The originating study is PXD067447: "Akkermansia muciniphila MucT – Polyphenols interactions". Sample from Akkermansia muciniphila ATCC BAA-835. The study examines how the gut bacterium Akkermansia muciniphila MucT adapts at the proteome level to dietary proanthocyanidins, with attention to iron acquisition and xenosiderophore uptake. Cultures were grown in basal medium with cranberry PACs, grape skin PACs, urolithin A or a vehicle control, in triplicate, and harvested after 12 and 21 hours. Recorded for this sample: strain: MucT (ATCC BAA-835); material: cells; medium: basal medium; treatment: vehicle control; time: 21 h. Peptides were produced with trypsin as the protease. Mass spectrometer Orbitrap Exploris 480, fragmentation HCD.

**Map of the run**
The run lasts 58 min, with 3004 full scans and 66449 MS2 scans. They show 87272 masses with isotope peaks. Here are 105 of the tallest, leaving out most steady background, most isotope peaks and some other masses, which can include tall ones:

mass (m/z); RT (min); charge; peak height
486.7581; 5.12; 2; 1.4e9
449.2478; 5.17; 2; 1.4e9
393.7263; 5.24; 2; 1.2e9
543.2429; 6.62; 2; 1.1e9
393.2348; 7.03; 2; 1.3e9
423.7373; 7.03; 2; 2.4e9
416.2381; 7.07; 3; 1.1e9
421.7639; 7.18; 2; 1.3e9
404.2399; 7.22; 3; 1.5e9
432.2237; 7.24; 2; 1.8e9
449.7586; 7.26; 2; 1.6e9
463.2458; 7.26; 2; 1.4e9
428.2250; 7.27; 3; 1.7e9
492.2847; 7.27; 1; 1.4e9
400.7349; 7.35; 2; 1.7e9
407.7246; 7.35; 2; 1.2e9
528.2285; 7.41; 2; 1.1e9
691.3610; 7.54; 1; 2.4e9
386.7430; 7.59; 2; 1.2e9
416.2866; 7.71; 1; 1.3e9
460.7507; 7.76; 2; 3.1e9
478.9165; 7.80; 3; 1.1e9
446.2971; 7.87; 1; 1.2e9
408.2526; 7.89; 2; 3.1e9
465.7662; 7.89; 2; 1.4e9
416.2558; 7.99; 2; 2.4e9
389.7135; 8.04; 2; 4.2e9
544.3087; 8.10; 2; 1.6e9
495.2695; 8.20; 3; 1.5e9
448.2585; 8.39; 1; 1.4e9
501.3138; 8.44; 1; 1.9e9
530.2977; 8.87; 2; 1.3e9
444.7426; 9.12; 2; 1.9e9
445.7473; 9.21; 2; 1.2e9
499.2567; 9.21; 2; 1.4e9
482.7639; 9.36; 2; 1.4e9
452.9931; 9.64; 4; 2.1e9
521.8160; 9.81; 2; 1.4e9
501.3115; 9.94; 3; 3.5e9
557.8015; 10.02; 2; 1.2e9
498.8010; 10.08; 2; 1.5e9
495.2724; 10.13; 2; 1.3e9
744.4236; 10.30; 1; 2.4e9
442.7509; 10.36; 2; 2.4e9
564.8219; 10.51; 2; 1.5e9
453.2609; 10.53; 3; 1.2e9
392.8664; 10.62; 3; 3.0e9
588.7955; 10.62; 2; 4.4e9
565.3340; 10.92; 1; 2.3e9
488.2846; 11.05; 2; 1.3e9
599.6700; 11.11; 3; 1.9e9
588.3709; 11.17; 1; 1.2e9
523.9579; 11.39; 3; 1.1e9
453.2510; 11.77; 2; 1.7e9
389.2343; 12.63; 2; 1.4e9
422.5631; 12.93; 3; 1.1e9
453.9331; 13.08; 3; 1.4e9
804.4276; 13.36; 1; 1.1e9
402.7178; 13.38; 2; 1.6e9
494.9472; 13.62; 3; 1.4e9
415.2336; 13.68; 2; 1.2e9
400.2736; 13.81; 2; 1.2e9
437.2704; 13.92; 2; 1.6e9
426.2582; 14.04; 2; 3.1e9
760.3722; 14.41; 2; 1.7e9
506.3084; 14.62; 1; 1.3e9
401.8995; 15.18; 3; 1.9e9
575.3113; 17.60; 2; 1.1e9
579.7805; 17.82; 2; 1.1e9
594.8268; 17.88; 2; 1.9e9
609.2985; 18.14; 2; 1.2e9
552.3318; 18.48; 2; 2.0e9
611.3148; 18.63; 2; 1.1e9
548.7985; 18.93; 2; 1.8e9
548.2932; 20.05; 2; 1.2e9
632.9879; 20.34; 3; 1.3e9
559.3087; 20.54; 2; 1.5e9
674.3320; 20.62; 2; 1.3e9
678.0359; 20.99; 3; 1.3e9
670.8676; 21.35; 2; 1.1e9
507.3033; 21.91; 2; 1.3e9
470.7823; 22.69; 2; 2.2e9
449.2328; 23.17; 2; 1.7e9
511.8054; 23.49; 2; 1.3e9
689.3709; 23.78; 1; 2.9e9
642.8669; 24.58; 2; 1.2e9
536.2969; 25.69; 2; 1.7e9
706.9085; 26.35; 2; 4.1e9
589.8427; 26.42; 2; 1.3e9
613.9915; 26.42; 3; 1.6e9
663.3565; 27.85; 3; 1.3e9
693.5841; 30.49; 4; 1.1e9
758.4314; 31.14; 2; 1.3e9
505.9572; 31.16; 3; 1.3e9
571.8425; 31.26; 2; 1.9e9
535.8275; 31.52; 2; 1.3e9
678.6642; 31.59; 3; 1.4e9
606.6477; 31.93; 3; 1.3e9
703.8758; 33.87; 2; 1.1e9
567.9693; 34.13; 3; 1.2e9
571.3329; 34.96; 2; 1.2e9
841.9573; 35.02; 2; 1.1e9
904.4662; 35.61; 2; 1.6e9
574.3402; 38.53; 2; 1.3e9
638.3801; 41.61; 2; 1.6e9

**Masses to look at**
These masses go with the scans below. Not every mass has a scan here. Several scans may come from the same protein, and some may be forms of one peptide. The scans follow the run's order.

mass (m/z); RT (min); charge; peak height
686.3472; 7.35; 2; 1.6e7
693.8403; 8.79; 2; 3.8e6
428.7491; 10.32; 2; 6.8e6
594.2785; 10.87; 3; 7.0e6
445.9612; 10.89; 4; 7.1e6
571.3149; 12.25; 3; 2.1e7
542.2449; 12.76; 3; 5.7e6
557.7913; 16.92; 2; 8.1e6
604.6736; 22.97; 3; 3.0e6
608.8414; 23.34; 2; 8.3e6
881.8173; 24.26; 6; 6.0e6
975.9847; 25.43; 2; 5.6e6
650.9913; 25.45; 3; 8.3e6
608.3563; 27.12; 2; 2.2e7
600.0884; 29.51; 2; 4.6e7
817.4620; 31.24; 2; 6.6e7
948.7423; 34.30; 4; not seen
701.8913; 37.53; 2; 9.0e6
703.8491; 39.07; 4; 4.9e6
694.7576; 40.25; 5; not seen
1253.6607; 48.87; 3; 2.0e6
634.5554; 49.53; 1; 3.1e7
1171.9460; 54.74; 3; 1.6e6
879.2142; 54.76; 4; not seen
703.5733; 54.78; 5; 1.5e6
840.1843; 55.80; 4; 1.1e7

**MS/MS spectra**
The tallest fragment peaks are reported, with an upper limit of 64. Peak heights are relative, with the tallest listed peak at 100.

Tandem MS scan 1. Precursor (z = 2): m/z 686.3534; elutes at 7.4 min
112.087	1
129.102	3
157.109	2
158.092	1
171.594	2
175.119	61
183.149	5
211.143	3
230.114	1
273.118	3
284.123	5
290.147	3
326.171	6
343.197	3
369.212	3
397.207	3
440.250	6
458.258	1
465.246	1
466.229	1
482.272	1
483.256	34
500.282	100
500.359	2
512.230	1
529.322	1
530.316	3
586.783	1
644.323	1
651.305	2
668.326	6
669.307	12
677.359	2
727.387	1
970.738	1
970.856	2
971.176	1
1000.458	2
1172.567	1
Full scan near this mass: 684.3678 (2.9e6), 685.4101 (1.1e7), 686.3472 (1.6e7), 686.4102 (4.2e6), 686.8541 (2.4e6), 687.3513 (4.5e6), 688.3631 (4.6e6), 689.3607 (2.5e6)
Assigned peaks: 175.119 [y(1)] | 727.387 [y(7)] | 1172.567 [y(12)] | 586.783 [y(12)++] | 157.109 [y(1)-H2O] | 158.092 [y(1)-NH3] | 677.359 [precursor-H2O++] | 230.114 [internal ATG] | 112.087 [immonium R-NH3]
Assignment: KAATGTDGLHSASR (60%)

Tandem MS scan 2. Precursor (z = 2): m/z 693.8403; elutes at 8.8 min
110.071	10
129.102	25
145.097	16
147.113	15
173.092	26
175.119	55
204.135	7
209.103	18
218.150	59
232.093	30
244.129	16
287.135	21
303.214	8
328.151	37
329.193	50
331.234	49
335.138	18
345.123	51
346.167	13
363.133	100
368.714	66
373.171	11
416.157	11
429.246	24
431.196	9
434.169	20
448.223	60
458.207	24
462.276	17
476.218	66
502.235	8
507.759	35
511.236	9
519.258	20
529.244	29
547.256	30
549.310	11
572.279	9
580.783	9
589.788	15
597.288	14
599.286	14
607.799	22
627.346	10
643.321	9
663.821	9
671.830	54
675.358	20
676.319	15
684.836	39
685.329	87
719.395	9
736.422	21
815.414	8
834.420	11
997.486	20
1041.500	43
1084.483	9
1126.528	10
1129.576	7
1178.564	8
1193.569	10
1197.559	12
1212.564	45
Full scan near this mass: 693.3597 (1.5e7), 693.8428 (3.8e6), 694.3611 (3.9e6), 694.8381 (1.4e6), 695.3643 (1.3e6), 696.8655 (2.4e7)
Assigned peaks: 175.119 [y(1)] | 303.214 [y(2)] | 736.422 [y(5)] | 368.714 [y(5)++] | 507.759 [y(7)++] | 572.279 [y(8)++] | 607.799 [y(9)++] | 643.321 [y(10)++] | 173.092 [b(2)] | 244.129 [b(3)] | 373.171 [b(4)] | 1212.564 [b(10)] | 719.395 [y(5)-NH3] | 834.420 [y(6)-NH3] | 997.486 [y(7)-NH3] | 1126.528 [y(8)-NH3] | 1197.559 [y(9)-NH3] | 599.286 [y(9)-NH3++] | 145.097 [a(2)] | 684.836 [precursor-H2O++] | 685.329 [precursor-NH3++]
Assignment: TAAEYDNYRKR (90%)

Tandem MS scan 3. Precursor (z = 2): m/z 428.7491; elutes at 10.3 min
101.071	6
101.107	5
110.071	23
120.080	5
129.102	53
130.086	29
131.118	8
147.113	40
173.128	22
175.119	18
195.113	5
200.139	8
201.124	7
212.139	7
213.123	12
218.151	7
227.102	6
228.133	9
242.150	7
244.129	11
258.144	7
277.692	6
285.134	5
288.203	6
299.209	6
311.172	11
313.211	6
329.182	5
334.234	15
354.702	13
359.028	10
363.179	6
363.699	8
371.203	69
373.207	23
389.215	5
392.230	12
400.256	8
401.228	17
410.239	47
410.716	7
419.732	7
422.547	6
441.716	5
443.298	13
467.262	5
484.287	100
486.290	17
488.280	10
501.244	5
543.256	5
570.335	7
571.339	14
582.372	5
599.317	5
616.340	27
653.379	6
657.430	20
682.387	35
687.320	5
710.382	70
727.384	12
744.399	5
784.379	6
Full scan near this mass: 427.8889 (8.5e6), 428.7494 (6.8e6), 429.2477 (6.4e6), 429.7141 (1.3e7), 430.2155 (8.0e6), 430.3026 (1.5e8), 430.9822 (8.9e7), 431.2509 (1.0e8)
Assigned peaks: 147.113 [y(1)] | 373.207 [y(3)] | 486.290 [y(4)] | 371.203 [b(3)] | 484.287 [b(4)] | 710.382 [b(6)] | 129.102 [y(1)-H2O] | 130.086 [y(1)-NH3] | 258.144 [y(2)-H2O] | 467.262 [b(4)-NH3] | 682.387 [a(6)] | 227.102 [internal PE] | 101.107 [immonium K]
Assignment: RVDLPEK (90%)

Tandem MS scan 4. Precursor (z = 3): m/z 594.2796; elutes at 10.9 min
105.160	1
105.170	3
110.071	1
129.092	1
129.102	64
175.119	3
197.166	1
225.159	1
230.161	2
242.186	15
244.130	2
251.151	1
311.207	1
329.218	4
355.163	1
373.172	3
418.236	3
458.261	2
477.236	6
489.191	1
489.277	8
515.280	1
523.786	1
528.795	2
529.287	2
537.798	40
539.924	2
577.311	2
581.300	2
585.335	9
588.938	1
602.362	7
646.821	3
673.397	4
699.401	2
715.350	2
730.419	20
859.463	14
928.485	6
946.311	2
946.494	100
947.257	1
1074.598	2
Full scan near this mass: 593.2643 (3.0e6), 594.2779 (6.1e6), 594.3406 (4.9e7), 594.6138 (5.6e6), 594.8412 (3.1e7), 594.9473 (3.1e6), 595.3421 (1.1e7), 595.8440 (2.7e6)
Assigned peaks: 175.119 [y(1)] | 230.161 [y(3)++] | 523.786 [y(10)++] | 581.300 [y(11)++] | 646.821 [y(12)++] | 715.350 [y(13)++] | 477.236 [y(13)+++] | 539.924 [y(15)+++] | 489.191 [b(4)] | 110.071 [immonium H]
Assignment: YGMHMDAASTAADKRR (90%)
Looks chimeric with: IKSEGAIASGVR/2 at m/z 594.34, with 242.186 [b(2)] | 329.218 [b(3)] | 458.261 [b(4)] | 489.277 [y(5)] | 515.280 [b(5)] | 602.362 [y(6)] | 673.397 [y(7)] | 699.401 [b(7)] | 730.419 [y(8)] | 859.463 [y(9)] | 946.494 [y(10)]

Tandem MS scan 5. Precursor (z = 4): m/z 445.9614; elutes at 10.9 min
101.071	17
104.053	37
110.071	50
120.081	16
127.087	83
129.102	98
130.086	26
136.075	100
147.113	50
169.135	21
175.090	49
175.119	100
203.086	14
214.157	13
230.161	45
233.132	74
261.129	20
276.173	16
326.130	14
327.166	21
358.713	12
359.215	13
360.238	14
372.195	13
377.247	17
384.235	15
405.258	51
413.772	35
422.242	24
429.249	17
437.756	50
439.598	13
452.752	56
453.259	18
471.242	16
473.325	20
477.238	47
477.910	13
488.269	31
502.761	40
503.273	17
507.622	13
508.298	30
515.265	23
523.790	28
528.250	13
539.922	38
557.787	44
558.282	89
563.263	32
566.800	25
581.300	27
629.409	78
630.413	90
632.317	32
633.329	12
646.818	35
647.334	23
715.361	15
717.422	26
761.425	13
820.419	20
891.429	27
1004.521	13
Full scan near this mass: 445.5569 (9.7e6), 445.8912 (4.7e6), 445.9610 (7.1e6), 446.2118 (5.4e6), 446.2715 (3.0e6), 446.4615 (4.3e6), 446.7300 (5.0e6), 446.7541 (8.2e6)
Same neutral mass as scan 4, at another charge and at about the same time. Shared peaks include scan 4's y(1), y(3)++, y(10)++, y(11)++, y(12)++, y(13)++, y(13)+++ and y(15)+++.
Assigned peaks: 175.119 [y(1)] | 230.161 [y(3)++] | 358.713 [y(6)++] | 452.752 [y(8)++] | 488.269 [y(9)++] | 523.790 [y(10)++] | 581.300 [y(11)++] | 646.818 [y(12)++] | 715.361 [y(13)++] | 477.238 [y(13)+++] | 539.922 [y(15)+++] | 326.130 [internal GMH] | 104.053 [immonium M] | 110.071 [immonium H] | 136.075 [immonium Y]
Assignment: YGMHMDAASTAADKRR (99%)

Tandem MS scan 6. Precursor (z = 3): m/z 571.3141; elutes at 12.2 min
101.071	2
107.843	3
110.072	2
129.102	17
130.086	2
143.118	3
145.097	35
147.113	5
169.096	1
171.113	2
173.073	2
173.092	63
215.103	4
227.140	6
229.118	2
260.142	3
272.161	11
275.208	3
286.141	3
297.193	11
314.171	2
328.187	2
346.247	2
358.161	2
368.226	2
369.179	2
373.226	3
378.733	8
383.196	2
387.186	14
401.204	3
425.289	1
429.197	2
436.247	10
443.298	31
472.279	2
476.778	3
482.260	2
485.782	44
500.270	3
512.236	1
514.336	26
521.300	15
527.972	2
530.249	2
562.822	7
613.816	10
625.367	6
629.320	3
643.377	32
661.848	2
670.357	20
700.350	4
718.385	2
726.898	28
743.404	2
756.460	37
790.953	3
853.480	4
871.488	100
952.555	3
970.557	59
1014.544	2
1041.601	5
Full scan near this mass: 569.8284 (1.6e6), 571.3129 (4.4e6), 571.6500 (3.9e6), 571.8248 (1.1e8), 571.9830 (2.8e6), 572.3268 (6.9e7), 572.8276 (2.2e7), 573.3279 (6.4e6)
Assigned peaks: none
Assignment: not identified
Some peaks fit a peptide that may have been co-isolated: TAVDLEAPAKK/2 at m/z 571.82, with 147.113 [y(1)] | 173.092 [b(2)] | 272.161 [b(3)] | 275.208 [y(2)] | 346.247 [y(3)] | 387.186 [b(4)] | 443.298 [y(4)] | 500.270 [b(5)] | 514.336 [y(5)] | 643.377 [y(6)] | 700.350 [b(7)] | 756.460 [y(7)] | 871.488 [y(8)] | 970.557 [y(9)]

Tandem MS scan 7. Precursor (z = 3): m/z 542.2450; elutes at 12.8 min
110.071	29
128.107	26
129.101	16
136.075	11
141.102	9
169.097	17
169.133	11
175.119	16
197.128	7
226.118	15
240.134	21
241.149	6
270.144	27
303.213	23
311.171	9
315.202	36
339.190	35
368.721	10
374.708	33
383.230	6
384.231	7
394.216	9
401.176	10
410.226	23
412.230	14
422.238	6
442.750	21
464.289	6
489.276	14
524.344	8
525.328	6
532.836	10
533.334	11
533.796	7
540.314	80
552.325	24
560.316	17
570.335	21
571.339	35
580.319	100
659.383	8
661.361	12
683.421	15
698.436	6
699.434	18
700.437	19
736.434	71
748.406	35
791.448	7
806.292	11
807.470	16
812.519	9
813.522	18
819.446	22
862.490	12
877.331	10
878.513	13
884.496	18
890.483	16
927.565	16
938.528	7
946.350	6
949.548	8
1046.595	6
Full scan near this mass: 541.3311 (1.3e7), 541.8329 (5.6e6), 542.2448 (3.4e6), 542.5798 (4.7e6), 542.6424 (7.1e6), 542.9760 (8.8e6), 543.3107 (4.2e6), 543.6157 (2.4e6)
Against scan 5, this peptide measures about 156.10 Da lighter. Recurring here: that scan's y(1). Moved by the same mass, divided by the ion's charge: scan 5's y(8)++ to 374.708 (y(7)++ here), y(9)++ to 410.226 (y(8)++ here).
Assigned peaks: 175.119 [y(1)] | 303.213 [y(2)] | 489.276 [y(4)] | 560.316 [y(5)] | 661.361 [y(6)] | 748.406 [y(7)] | 374.708 [y(7)++] | 819.446 [y(8)] | 410.226 [y(8)++] | 890.483 [y(9)] | 806.292 [b(7)] | 877.331 [b(8)] | 946.350 [b(9)-H2O] | 110.071 [immonium H] | 136.075 [immonium Y]
Assignment: YGMHMDAASTAADKR (99%)
Looks chimeric with: RAPSPAPAAAPVPQPAK/3 at m/z 542.64, with 315.202 [y(3)] | 412.230 [b(4)] | 540.314 [y(5)] | 580.319 [b(6)] | 736.434 [y(7)] | 807.470 [y(8)] | 878.513 [y(9)] | 949.548 [y(10)] | 1046.595 [y(11)]

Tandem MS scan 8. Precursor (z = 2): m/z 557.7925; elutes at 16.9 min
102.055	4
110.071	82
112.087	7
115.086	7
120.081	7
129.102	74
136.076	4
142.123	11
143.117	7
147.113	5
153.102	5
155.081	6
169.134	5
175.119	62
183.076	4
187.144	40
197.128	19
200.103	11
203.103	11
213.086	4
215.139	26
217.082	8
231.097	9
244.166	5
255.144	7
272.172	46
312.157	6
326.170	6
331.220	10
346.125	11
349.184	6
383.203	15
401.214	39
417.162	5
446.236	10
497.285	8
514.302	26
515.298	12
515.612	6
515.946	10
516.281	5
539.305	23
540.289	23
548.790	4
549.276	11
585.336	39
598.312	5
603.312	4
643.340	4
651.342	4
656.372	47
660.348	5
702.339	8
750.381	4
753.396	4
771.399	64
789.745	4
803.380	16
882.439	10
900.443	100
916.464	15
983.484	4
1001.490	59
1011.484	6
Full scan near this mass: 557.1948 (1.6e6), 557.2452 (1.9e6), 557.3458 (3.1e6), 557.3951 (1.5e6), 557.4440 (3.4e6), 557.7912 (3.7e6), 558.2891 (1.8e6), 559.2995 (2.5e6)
Assigned peaks: 175.119 [y(1)] | 272.172 [y(2)] | 401.214 [y(3)] | 514.302 [y(4)] | 585.336 [y(5)] | 656.372 [y(6)] | 771.399 [y(7)] | 900.443 [y(8)] | 1001.490 [y(9)] | 215.139 [b(2)] | 255.144 [y(2)-NH3] | 383.203 [y(3)-H2O] | 753.396 [y(7)-H2O] | 882.439 [y(8)-H2O] | 983.484 [y(9)-H2O] | 197.128 [b(2)-H2O] | 326.170 [b(3)-H2O] | 187.144 [a(2)] | 548.790 [precursor-H2O++] | 549.276 [precursor-NH3++] | 203.103 [internal TE-CO] | 213.086 [internal TE-H2O] | 231.097 [internal TE] | 346.125 [internal TED] | 417.162 [internal TEDA] | 102.055 [immonium E] | 112.087 [immonium R-NH3]
Assignment: ITEDAALEPR (99%)

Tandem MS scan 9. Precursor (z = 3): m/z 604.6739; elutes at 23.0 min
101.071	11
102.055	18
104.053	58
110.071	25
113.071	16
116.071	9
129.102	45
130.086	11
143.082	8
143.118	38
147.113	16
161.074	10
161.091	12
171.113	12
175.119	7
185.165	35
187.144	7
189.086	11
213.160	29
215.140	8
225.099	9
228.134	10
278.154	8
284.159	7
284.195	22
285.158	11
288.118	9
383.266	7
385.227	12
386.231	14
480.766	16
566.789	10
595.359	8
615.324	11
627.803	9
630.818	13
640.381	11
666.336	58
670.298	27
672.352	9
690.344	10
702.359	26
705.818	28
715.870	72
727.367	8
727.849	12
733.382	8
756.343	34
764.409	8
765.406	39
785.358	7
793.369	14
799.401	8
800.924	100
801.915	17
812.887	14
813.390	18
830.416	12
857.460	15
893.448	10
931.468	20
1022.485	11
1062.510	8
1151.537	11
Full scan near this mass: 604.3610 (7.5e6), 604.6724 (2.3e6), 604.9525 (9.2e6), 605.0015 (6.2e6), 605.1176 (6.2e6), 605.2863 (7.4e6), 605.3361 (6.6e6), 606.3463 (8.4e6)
Assigned peaks: none
Assignment: unidentified

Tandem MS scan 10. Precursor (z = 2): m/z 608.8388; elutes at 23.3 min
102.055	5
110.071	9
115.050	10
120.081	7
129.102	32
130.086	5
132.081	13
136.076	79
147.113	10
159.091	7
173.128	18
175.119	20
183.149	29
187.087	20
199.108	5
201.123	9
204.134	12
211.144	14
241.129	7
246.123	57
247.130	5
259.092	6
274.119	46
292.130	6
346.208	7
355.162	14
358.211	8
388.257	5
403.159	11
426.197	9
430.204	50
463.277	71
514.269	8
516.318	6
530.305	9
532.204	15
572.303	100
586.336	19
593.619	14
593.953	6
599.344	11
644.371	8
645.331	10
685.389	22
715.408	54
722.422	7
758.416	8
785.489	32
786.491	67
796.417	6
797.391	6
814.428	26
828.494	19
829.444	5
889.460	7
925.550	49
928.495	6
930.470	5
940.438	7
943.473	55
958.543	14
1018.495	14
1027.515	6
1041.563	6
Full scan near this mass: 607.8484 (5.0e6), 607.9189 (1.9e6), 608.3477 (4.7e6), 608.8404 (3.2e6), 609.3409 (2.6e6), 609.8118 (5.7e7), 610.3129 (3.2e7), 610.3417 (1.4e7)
Assigned peaks: 147.113 [y(1)] | 204.134 [y(2)] | 388.257 [y(4)] | 516.318 [y(5)] | 644.371 [y(6)] | 715.408 [y(7)] | 358.211 [y(7)++] | 828.494 [y(8)] | 925.550 [y(9)] | 463.277 [y(9)++] | 292.130 [b(3)] | 129.102 [y(1)-H2O] | 130.086 [y(1)-NH3] | 274.119 [b(3)-H2O] | 136.076 [immonium Y]
Assignment: AGYPIAQQALGK (99%)
Looks chimeric with: SWEEIPEQAK/2 at m/z 608.80, with 346.208 [y(3)] | 403.159 [b(3)] | 532.204 [b(4)] | 572.303 [y(5)] | 685.389 [y(6)] | 814.428 [y(7)] | 943.473 [y(8)]

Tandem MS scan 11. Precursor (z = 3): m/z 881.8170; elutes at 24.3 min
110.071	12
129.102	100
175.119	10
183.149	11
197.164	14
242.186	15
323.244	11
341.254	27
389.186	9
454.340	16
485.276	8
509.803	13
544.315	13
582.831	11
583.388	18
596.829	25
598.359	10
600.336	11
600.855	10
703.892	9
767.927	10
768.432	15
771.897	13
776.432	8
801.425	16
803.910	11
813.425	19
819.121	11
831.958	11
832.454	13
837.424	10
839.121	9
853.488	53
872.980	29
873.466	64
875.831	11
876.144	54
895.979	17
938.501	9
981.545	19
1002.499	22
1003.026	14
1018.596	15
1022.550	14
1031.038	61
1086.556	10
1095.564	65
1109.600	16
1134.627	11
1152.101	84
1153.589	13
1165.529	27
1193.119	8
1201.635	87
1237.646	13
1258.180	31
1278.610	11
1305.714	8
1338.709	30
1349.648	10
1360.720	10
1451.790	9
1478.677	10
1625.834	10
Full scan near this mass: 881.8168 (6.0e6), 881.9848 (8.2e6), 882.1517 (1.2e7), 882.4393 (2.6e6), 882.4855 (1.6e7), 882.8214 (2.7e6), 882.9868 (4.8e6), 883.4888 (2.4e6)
Assigned peaks: none
Assignment: not identified

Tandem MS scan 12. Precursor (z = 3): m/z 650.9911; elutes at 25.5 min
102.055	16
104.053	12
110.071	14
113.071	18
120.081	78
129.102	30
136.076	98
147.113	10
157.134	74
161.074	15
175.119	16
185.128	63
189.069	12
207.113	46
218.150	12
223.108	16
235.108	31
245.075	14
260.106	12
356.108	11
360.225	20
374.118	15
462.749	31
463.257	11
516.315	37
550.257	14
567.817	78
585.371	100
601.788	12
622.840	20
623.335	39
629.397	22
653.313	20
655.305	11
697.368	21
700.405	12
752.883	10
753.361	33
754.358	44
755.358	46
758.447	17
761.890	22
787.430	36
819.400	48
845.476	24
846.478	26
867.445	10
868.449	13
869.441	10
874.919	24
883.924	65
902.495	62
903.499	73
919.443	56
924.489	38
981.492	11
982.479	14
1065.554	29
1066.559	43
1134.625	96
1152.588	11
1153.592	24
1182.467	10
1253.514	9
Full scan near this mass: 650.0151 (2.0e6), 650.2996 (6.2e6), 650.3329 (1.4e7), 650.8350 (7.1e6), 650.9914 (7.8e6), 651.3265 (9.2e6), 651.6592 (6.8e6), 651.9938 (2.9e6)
Assigned peaks: 175.119 [y(1)] | 585.371 [y(5)] | 700.405 [y(6)] | 787.430 [y(7)] | 924.489 [y(8)] | 462.749 [y(8)++] | 1134.625 [y(10)] | 567.817 [y(10)++] | 697.368 [y(12)++] | 761.890 [y(13)++] | 819.400 [y(14)++] | 883.924 [y(15)++] | 919.443 [y(16)++] | 185.128 [b(2)] | 622.840 [y(11)-H2O++] | 623.335 [y(11)-NH3++] | 752.883 [y(13)-H2O++] | 874.919 [y(15)-H2O++] | 157.134 [a(2)] | 245.075 [internal ED] | 260.106 [internal MQ] | 356.108 [internal EDE-H2O] | 374.118 [internal EDE] | 102.055 [immonium E] | 104.053 [immonium M] | 110.071 [immonium H]
Assignment: LAEDEMQPLHSDPVLTR (99%)
Looks chimeric with: FSYGSEIGVAAAK/2 at m/z 650.33, with 147.113 [y(1)] | 218.150 [y(2)] | 235.108 [b(2)] | 360.225 [y(4)] | 516.315 [y(6)] | 629.397 [y(7)] | 845.476 [y(9)] | 902.495 [y(10)] | 1065.554 [y(11)] | 1152.588 [y(12)]

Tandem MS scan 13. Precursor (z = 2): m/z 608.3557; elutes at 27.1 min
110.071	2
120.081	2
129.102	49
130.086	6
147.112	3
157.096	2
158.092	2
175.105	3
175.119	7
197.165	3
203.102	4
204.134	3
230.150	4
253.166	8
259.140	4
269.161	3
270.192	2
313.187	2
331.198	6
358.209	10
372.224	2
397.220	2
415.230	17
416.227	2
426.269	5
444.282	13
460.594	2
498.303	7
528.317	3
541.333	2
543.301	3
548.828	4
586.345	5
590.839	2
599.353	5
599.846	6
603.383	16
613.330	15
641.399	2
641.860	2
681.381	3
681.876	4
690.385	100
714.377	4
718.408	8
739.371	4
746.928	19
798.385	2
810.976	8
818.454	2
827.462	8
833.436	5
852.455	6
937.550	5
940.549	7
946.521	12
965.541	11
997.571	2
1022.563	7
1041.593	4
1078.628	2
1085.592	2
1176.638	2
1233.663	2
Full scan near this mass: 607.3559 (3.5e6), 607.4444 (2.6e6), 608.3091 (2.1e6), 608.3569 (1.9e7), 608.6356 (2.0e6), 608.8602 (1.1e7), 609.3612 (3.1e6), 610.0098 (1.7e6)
Assigned peaks: 175.119 [y(1)] | 603.383 [y(5)] | 718.408 [y(6)] | 833.436 [y(7)] | 946.521 [y(8)] | 270.192 [b(2)] | 498.303 [b(4)] | 613.330 [b(5)] | 714.377 [b(6)] | 827.462 [b(7)] | 940.549 [b(8)] | 1041.593 [b(9)] | 158.092 [y(1)-NH3] | 259.140 [y(2)-NH3] | 372.224 [y(3)-NH3] | 1085.592 [y(9)-NH3] | 543.301 [y(9)-NH3++] | 253.166 [b(2)-NH3] | 599.353 [precursor-H2O++] | 599.846 [precursor-NH3++]
Assignment: LRLDDTILTR (99%)

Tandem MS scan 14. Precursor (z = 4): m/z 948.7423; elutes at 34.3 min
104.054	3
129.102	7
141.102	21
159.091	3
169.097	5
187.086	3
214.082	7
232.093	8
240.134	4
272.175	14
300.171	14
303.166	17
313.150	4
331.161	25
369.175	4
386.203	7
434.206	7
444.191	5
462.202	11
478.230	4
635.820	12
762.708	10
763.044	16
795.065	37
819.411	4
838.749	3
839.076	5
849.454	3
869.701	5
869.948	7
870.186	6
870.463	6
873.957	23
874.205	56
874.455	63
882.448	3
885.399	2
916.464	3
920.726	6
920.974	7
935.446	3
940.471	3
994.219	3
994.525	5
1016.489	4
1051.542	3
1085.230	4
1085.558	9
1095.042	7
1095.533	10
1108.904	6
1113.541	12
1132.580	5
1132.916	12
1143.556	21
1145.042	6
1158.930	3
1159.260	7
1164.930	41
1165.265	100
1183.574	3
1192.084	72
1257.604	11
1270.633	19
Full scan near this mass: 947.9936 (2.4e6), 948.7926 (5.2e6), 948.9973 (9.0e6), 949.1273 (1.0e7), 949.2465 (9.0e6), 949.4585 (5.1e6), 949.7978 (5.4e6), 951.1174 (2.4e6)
Assigned peaks: none
Assignment: no peptide assigned

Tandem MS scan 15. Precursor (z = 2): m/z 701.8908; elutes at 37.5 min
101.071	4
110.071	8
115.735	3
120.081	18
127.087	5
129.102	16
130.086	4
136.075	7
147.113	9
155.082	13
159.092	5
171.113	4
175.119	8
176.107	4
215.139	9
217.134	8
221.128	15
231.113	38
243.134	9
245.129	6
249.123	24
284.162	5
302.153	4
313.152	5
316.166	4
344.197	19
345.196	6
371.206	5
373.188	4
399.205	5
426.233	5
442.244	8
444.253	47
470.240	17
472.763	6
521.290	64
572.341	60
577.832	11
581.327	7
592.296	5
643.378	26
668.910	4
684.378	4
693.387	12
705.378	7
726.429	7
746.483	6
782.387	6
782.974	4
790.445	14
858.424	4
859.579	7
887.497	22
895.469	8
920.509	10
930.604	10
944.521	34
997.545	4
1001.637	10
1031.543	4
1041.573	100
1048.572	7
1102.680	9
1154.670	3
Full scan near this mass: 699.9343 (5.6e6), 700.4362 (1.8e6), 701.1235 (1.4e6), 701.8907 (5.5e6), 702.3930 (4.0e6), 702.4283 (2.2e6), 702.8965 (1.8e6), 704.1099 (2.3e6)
Assigned peaks: 147.113 [y(1)] | 572.341 [y(5)] | 643.378 [y(6)] | 790.445 [y(7)] | 887.497 [y(8)] | 444.253 [y(8)++] | 944.521 [y(9)] | 472.763 [y(9)++] | 1041.573 [y(10)] | 521.290 [y(10)++] | 577.832 [y(11)++] | 249.123 [b(2)] | 129.102 [y(1)-H2O] | 130.086 [y(1)-NH3] | 231.113 [b(2)-H2O] | 344.197 [b(3)-H2O] | 221.128 [a(2)] | 127.087 [internal PG-CO] | 155.082 [internal PG] | 215.139 [internal TI] | 217.134 [internal PF-CO] | 245.129 [internal PF] | 313.152 [internal PSQ] | 316.166 [internal PFA] | 373.188 [internal GPFA] | 399.205 [internal PGPF] | 426.233 [internal PSQL] | 470.240 [internal PGPFA] | 101.071 [immonium Q] | 120.081 [immonium F]
Assignment: FTIPGPFAPSQLK (99%)

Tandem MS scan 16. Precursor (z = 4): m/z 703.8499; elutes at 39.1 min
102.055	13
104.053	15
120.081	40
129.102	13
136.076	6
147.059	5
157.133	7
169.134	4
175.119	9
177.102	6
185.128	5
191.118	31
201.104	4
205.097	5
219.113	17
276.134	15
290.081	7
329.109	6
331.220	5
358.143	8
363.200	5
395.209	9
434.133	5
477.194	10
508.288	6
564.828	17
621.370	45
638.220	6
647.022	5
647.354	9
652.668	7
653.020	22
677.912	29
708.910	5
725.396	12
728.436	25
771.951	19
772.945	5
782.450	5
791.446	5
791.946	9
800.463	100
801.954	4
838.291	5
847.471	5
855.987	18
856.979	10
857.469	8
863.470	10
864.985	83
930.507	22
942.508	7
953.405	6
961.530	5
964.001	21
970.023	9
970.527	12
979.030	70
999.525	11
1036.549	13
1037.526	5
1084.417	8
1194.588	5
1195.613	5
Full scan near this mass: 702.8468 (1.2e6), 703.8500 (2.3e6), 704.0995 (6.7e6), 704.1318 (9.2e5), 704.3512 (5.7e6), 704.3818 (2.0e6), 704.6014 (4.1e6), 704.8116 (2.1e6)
Assigned peaks: none
Assignment: no peptide assigned

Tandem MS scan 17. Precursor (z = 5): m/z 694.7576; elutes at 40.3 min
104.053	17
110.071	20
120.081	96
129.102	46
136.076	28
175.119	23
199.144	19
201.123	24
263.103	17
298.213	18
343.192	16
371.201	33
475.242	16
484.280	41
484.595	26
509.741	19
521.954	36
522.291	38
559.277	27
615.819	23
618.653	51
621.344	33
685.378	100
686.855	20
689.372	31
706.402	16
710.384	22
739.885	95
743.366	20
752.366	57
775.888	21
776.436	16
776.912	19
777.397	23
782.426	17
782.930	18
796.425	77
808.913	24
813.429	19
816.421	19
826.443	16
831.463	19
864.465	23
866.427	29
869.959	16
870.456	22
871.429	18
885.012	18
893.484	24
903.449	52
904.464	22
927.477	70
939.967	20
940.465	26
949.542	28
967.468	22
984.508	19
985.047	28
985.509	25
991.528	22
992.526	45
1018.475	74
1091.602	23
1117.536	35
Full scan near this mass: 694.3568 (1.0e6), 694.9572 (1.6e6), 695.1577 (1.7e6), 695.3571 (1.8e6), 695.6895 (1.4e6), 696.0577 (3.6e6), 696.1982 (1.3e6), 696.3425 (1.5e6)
Assigned peaks: 175.119 [y(1)] | 475.242 [y(3)] | 685.378 [y(5)] | 343.192 [y(5)++] | 816.421 [y(6)] | 903.449 [y(7)] | 1018.475 [y(8)] | 509.741 [y(8)++] | 1117.536 [y(9)] | 559.277 [y(9)++] | 615.819 [y(10)++] | 752.366 [y(13)++] | 808.913 [y(14)++] | 866.427 [y(15)++] | 939.967 [y(16)++] | 371.201 [b(3)] | 710.384 [b(6)] | 739.885 [b(12)++] | 796.425 [b(13)++] | 869.959 [b(14)++] | 927.477 [b(15)++] | 618.653 [b(15)+++] | 743.366 [y(13)-H2O++] | 120.081 [b(2)-NH3++] | 949.542 [b(8)-NH3] | 263.103 [internal FD] | 104.053 [immonium M] | 110.071 [immonium H] | 136.076 [immonium Y] | 870.456 [b(14)++ M+1] | 940.465 [y(16)++ M+1]
Assignment: RVDLPEKKYEGYIFDLDGTLVDSMPLHYR (99%)

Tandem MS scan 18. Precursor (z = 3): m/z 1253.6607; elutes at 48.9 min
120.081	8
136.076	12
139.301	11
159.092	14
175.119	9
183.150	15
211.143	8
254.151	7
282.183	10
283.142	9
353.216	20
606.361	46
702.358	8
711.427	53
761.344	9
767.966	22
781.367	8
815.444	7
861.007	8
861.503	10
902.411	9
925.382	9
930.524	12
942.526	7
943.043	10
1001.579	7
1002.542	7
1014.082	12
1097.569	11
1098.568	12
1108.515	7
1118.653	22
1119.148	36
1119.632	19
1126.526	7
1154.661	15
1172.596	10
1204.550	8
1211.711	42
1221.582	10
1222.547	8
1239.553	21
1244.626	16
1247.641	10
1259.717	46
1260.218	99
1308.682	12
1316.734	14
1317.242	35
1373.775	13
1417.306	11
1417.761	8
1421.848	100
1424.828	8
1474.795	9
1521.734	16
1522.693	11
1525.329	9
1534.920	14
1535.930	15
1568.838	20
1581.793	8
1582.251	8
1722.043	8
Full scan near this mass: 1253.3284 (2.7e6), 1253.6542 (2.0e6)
Assigned peaks: 175.119 [y(1)] | 930.524 [y(8)] | 1001.579 [y(9)] | 1211.711 [y(11)] | 606.361 [y(11)++] | 1421.848 [y(13)] | 711.427 [y(13)++] | 1534.920 [y(14)] | 767.966 [y(14)++] | 861.007 [y(15)++] | 942.526 [y(16)++] | 1118.653 [y(20)++] | 1260.218 [y(23)++] | 1317.242 [y(24)++] | 1373.775 [y(25)++] | 1417.306 [y(26)++] | 1474.795 [y(27)++] | 1525.329 [y(28)++] | 1568.838 [y(29)++] | 925.382 [b(9)] | 1239.553 [b(12)] | 1522.693 [b(15)] | 1247.641 [precursor-NH3+++] | 183.150 [internal PI-CO] | 211.143 [internal PI] | 282.183 [internal API] | 353.216 [internal APIA] | 702.358 [internal PIAAYW] | 136.076 [immonium Y] | 159.092 [immonium W] | 861.503 [y(15)++ M+1] | 1119.148 [y(20)++ M+1] | 1535.930 [y(14) M+1]
Assignment: LNGSSYSTDSLNPN[Deamidated]APIAAYWLPLPLAGEKNTILR isolated at M+1 (75%); else LNGSSYSTDSLN[Deamidated]PNAPIAAYWLPLPLAGEKNTILR isolated at M+1 (10%)

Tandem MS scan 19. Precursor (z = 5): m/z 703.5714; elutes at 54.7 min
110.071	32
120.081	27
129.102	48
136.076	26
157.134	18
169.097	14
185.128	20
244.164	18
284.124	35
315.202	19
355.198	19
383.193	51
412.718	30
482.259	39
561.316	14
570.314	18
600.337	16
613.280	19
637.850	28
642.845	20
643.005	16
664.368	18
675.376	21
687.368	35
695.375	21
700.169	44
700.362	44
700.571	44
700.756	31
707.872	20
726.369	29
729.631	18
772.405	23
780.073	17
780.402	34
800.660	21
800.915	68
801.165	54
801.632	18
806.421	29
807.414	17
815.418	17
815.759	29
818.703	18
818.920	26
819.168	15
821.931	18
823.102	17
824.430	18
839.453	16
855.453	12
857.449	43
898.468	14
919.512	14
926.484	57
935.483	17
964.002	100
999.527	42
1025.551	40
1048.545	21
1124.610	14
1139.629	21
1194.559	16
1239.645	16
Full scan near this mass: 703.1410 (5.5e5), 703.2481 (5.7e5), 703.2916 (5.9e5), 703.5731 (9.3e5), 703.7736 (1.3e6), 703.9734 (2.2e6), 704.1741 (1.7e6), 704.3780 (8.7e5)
Assigned peaks: 244.164 [y(2)] | 315.202 [y(3)] | 600.337 [y(6)] | 687.368 [y(7)] | 824.430 [y(8)] | 412.718 [y(8)++] | 780.073 [y(21)+++] | 675.376 [b(5)] | 806.421 [b(6)] | 919.512 [b(7)] | 1048.545 [b(8)] | 772.405 [b(19)+++] | 815.418 [b(20)+++] | 129.102 [y(1)-H2O] | 807.414 [y(8)-NH3] | 700.169 [precursor-NH3^5] | 284.124 [internal DAP] | 110.071 [immonium H] | 120.081 [immonium F] | 136.076 [immonium Y] | 780.402 [y(21)+++ M+1] | 815.759 [b(20)+++ M+1]
Assignment: RIYLEMLEKEGMQPIREVVEFVHSLGDAPK (90%)

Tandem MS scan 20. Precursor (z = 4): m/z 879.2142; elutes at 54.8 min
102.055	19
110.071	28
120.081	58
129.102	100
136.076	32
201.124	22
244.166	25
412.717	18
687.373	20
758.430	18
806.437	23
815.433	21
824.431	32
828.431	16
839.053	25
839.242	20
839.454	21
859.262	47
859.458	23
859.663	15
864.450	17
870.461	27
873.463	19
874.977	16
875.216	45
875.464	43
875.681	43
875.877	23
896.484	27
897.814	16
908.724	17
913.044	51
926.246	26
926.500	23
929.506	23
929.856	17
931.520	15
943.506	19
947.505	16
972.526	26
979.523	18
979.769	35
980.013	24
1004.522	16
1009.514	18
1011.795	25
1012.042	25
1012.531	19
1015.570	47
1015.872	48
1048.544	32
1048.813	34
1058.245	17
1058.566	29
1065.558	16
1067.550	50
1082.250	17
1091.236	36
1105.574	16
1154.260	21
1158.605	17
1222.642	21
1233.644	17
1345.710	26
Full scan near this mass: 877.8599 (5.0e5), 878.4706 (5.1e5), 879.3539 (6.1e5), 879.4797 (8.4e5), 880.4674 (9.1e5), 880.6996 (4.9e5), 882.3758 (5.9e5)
The same neutral mass as scan 19, in a different charge state and at about the same time. Shared peaks include scan 19's b(6), b(8), b(20)+++, y(2), y(7), y(8) and y(8)++.
Assigned peaks: 244.166 [y(2)] | 687.373 [y(7)] | 824.431 [y(8)] | 412.717 [y(8)++] | 1233.644 [y(22)++] | 806.437 [b(6)] | 1048.544 [b(8)] | 1222.642 [b(20)++] | 815.433 [b(20)+++] | 864.450 [b(21)+++] | 1345.710 [b(22)++] | 129.102 [y(1)-H2O] | 1067.550 [y(19)-H2O++] | 102.055 [immonium E] | 110.071 [immonium H] | 120.081 [immonium F] | 136.076 [immonium Y]
Assignment: RIYLEMLEKEGMQPIREVVEFVHSLGDAPK (60%)

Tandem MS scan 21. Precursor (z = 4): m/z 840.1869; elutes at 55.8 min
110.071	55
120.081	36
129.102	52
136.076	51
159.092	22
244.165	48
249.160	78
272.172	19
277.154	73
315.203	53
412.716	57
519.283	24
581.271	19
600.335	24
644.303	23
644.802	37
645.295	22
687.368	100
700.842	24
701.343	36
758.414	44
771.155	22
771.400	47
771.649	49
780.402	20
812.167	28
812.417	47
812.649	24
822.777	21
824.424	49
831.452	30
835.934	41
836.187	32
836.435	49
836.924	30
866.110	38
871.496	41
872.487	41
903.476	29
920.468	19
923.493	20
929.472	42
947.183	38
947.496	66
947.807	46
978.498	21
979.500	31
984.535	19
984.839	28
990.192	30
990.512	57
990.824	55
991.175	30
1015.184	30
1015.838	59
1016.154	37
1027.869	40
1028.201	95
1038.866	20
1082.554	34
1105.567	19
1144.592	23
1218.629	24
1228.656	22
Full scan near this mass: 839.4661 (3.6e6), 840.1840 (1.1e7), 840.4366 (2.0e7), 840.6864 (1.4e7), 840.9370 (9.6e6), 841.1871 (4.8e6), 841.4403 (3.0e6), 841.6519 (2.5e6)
Relative to scan 19, this peptide measures about 156.10 Da lighter. Shared peaks include that scan's y(2), y(3), y(6), y(7), y(8) and y(8)++. Shifted by that mass: scan 19's b(5) to 519.283 (b(4) here).
Assigned peaks: 244.165 [y(2)] | 315.203 [y(3)] | 600.335 [y(6)] | 687.368 [y(7)] | 824.424 [y(8)] | 412.716 [y(8)++] | 923.493 [y(9)] | 822.777 [y(22)+++] | 903.476 [y(24)+++] | 1027.869 [y(27)+++] | 771.155 [y(27)++++] | 277.154 [b(2)] | 519.283 [b(4)] | 1144.592 [b(19)++] | 812.417 [b(20)+++] | 1015.184 [b(26)+++] | 1038.866 [b(27)+++] | 129.102 [y(1)-H2O] | 249.160 [a(2)] | 835.934 [precursor-NH3++++] | 110.071 [immonium H] | 120.081 [immonium F] | 136.076 [immonium Y] | 771.400 [y(27)++++ M+1] | 771.649 [y(27)++++ M+2] | 836.187 [precursor-NH3++++ M+1] | 836.435 [precursor-NH3++++ M+2] | 1028.201 [y(27)+++ M+1]
Assignment: IYLEMLEKEGMQPIREVVEFVHSLGDAPK (90%)

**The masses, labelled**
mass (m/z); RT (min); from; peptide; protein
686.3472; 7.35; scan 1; KAATGTDGLHSASR (uncertain); non-specific serine/threonine protein kinase (B2ULD6), if the peptide is right
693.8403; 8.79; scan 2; TAAEYDNYRKR; -
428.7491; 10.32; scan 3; RVDLPEK; Beta-phosphoglucomutase family hydrolase (B2UM24)
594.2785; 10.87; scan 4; YGMHMDAASTAADKRR; Beta-phosphoglucomutase family hydrolase (B2UM24)
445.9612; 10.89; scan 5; YGMHMDAASTAADKRR; Beta-phosphoglucomutase family hydrolase (B2UM24)
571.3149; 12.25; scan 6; not assigned; -
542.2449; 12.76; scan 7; YGMHMDAASTAADKR; Beta-phosphoglucomutase family hydrolase (B2UM24)
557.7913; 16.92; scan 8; ITEDAALEPR; non-specific serine/threonine protein kinase (B2ULD6)
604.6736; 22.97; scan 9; not assigned; -
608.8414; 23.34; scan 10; AGYPIAQQALGK; non-specific serine/threonine protein kinase (B2ULD6)
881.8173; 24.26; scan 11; not assigned; -
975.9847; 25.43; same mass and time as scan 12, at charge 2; LAEDEMQPLHSDPVLTR; non-specific serine/threonine protein kinase (B2ULD6)
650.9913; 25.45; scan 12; LAEDEMQPLHSDPVLTR; non-specific serine/threonine protein kinase (B2ULD6)
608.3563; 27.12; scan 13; LRLDDTILTR; non-specific serine/threonine protein kinase (B2ULD6)
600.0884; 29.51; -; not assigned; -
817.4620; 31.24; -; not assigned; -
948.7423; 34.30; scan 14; not assigned; -
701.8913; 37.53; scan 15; FTIPGPFAPSQLK; non-specific serine/threonine protein kinase (B2ULD6)
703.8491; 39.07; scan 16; not assigned; -
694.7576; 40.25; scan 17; RVDLPEKKYEGYIFDLDGTLVDSMPLHYR; Beta-phosphoglucomutase family hydrolase (B2UM24)
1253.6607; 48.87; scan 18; LNGSSYSTDSLNPN[Deamidated]APIAAYWLPLPLAGEKNTILR isolated at M+1 (uncertain); non-specific serine/threonine protein kinase (B2ULD6)
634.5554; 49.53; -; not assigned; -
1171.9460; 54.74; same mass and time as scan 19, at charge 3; RIYLEMLEKEGMQPIREVVEFVHSLGDAPK; Beta-phosphoglucomutase family hydrolase (B2UM24)
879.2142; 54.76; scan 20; RIYLEMLEKEGMQPIREVVEFVHSLGDAPK (uncertain); Beta-phosphoglucomutase family hydrolase (B2UM24), if the peptide is right
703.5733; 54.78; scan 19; RIYLEMLEKEGMQPIREVVEFVHSLGDAPK; Beta-phosphoglucomutase family hydrolase (B2UM24)
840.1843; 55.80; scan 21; IYLEMLEKEGMQPIREVVEFVHSLGDAPK; Beta-phosphoglucomutase family hydrolase (B2UM24)

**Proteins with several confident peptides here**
- Scans 3, 4, 5, 7, 17, 19 and 21: 6 peptides of Beta-phosphoglucomutase family hydrolase (Amuc_1649, B2UM24). These scans cover residues 4-32 and 72-116 of its 202 residues. Scan 20 may belong here too.
- Scans 8, 10, 12, 13, 15 and 18: 6 peptides of non-specific serine/threonine protein kinase (Amuc_0080, B2ULD6). These scans cover residues 299-315, 482-491, 498-507, 672-683 and 789-836 of its 928 residues. Scan 1 may belong here too.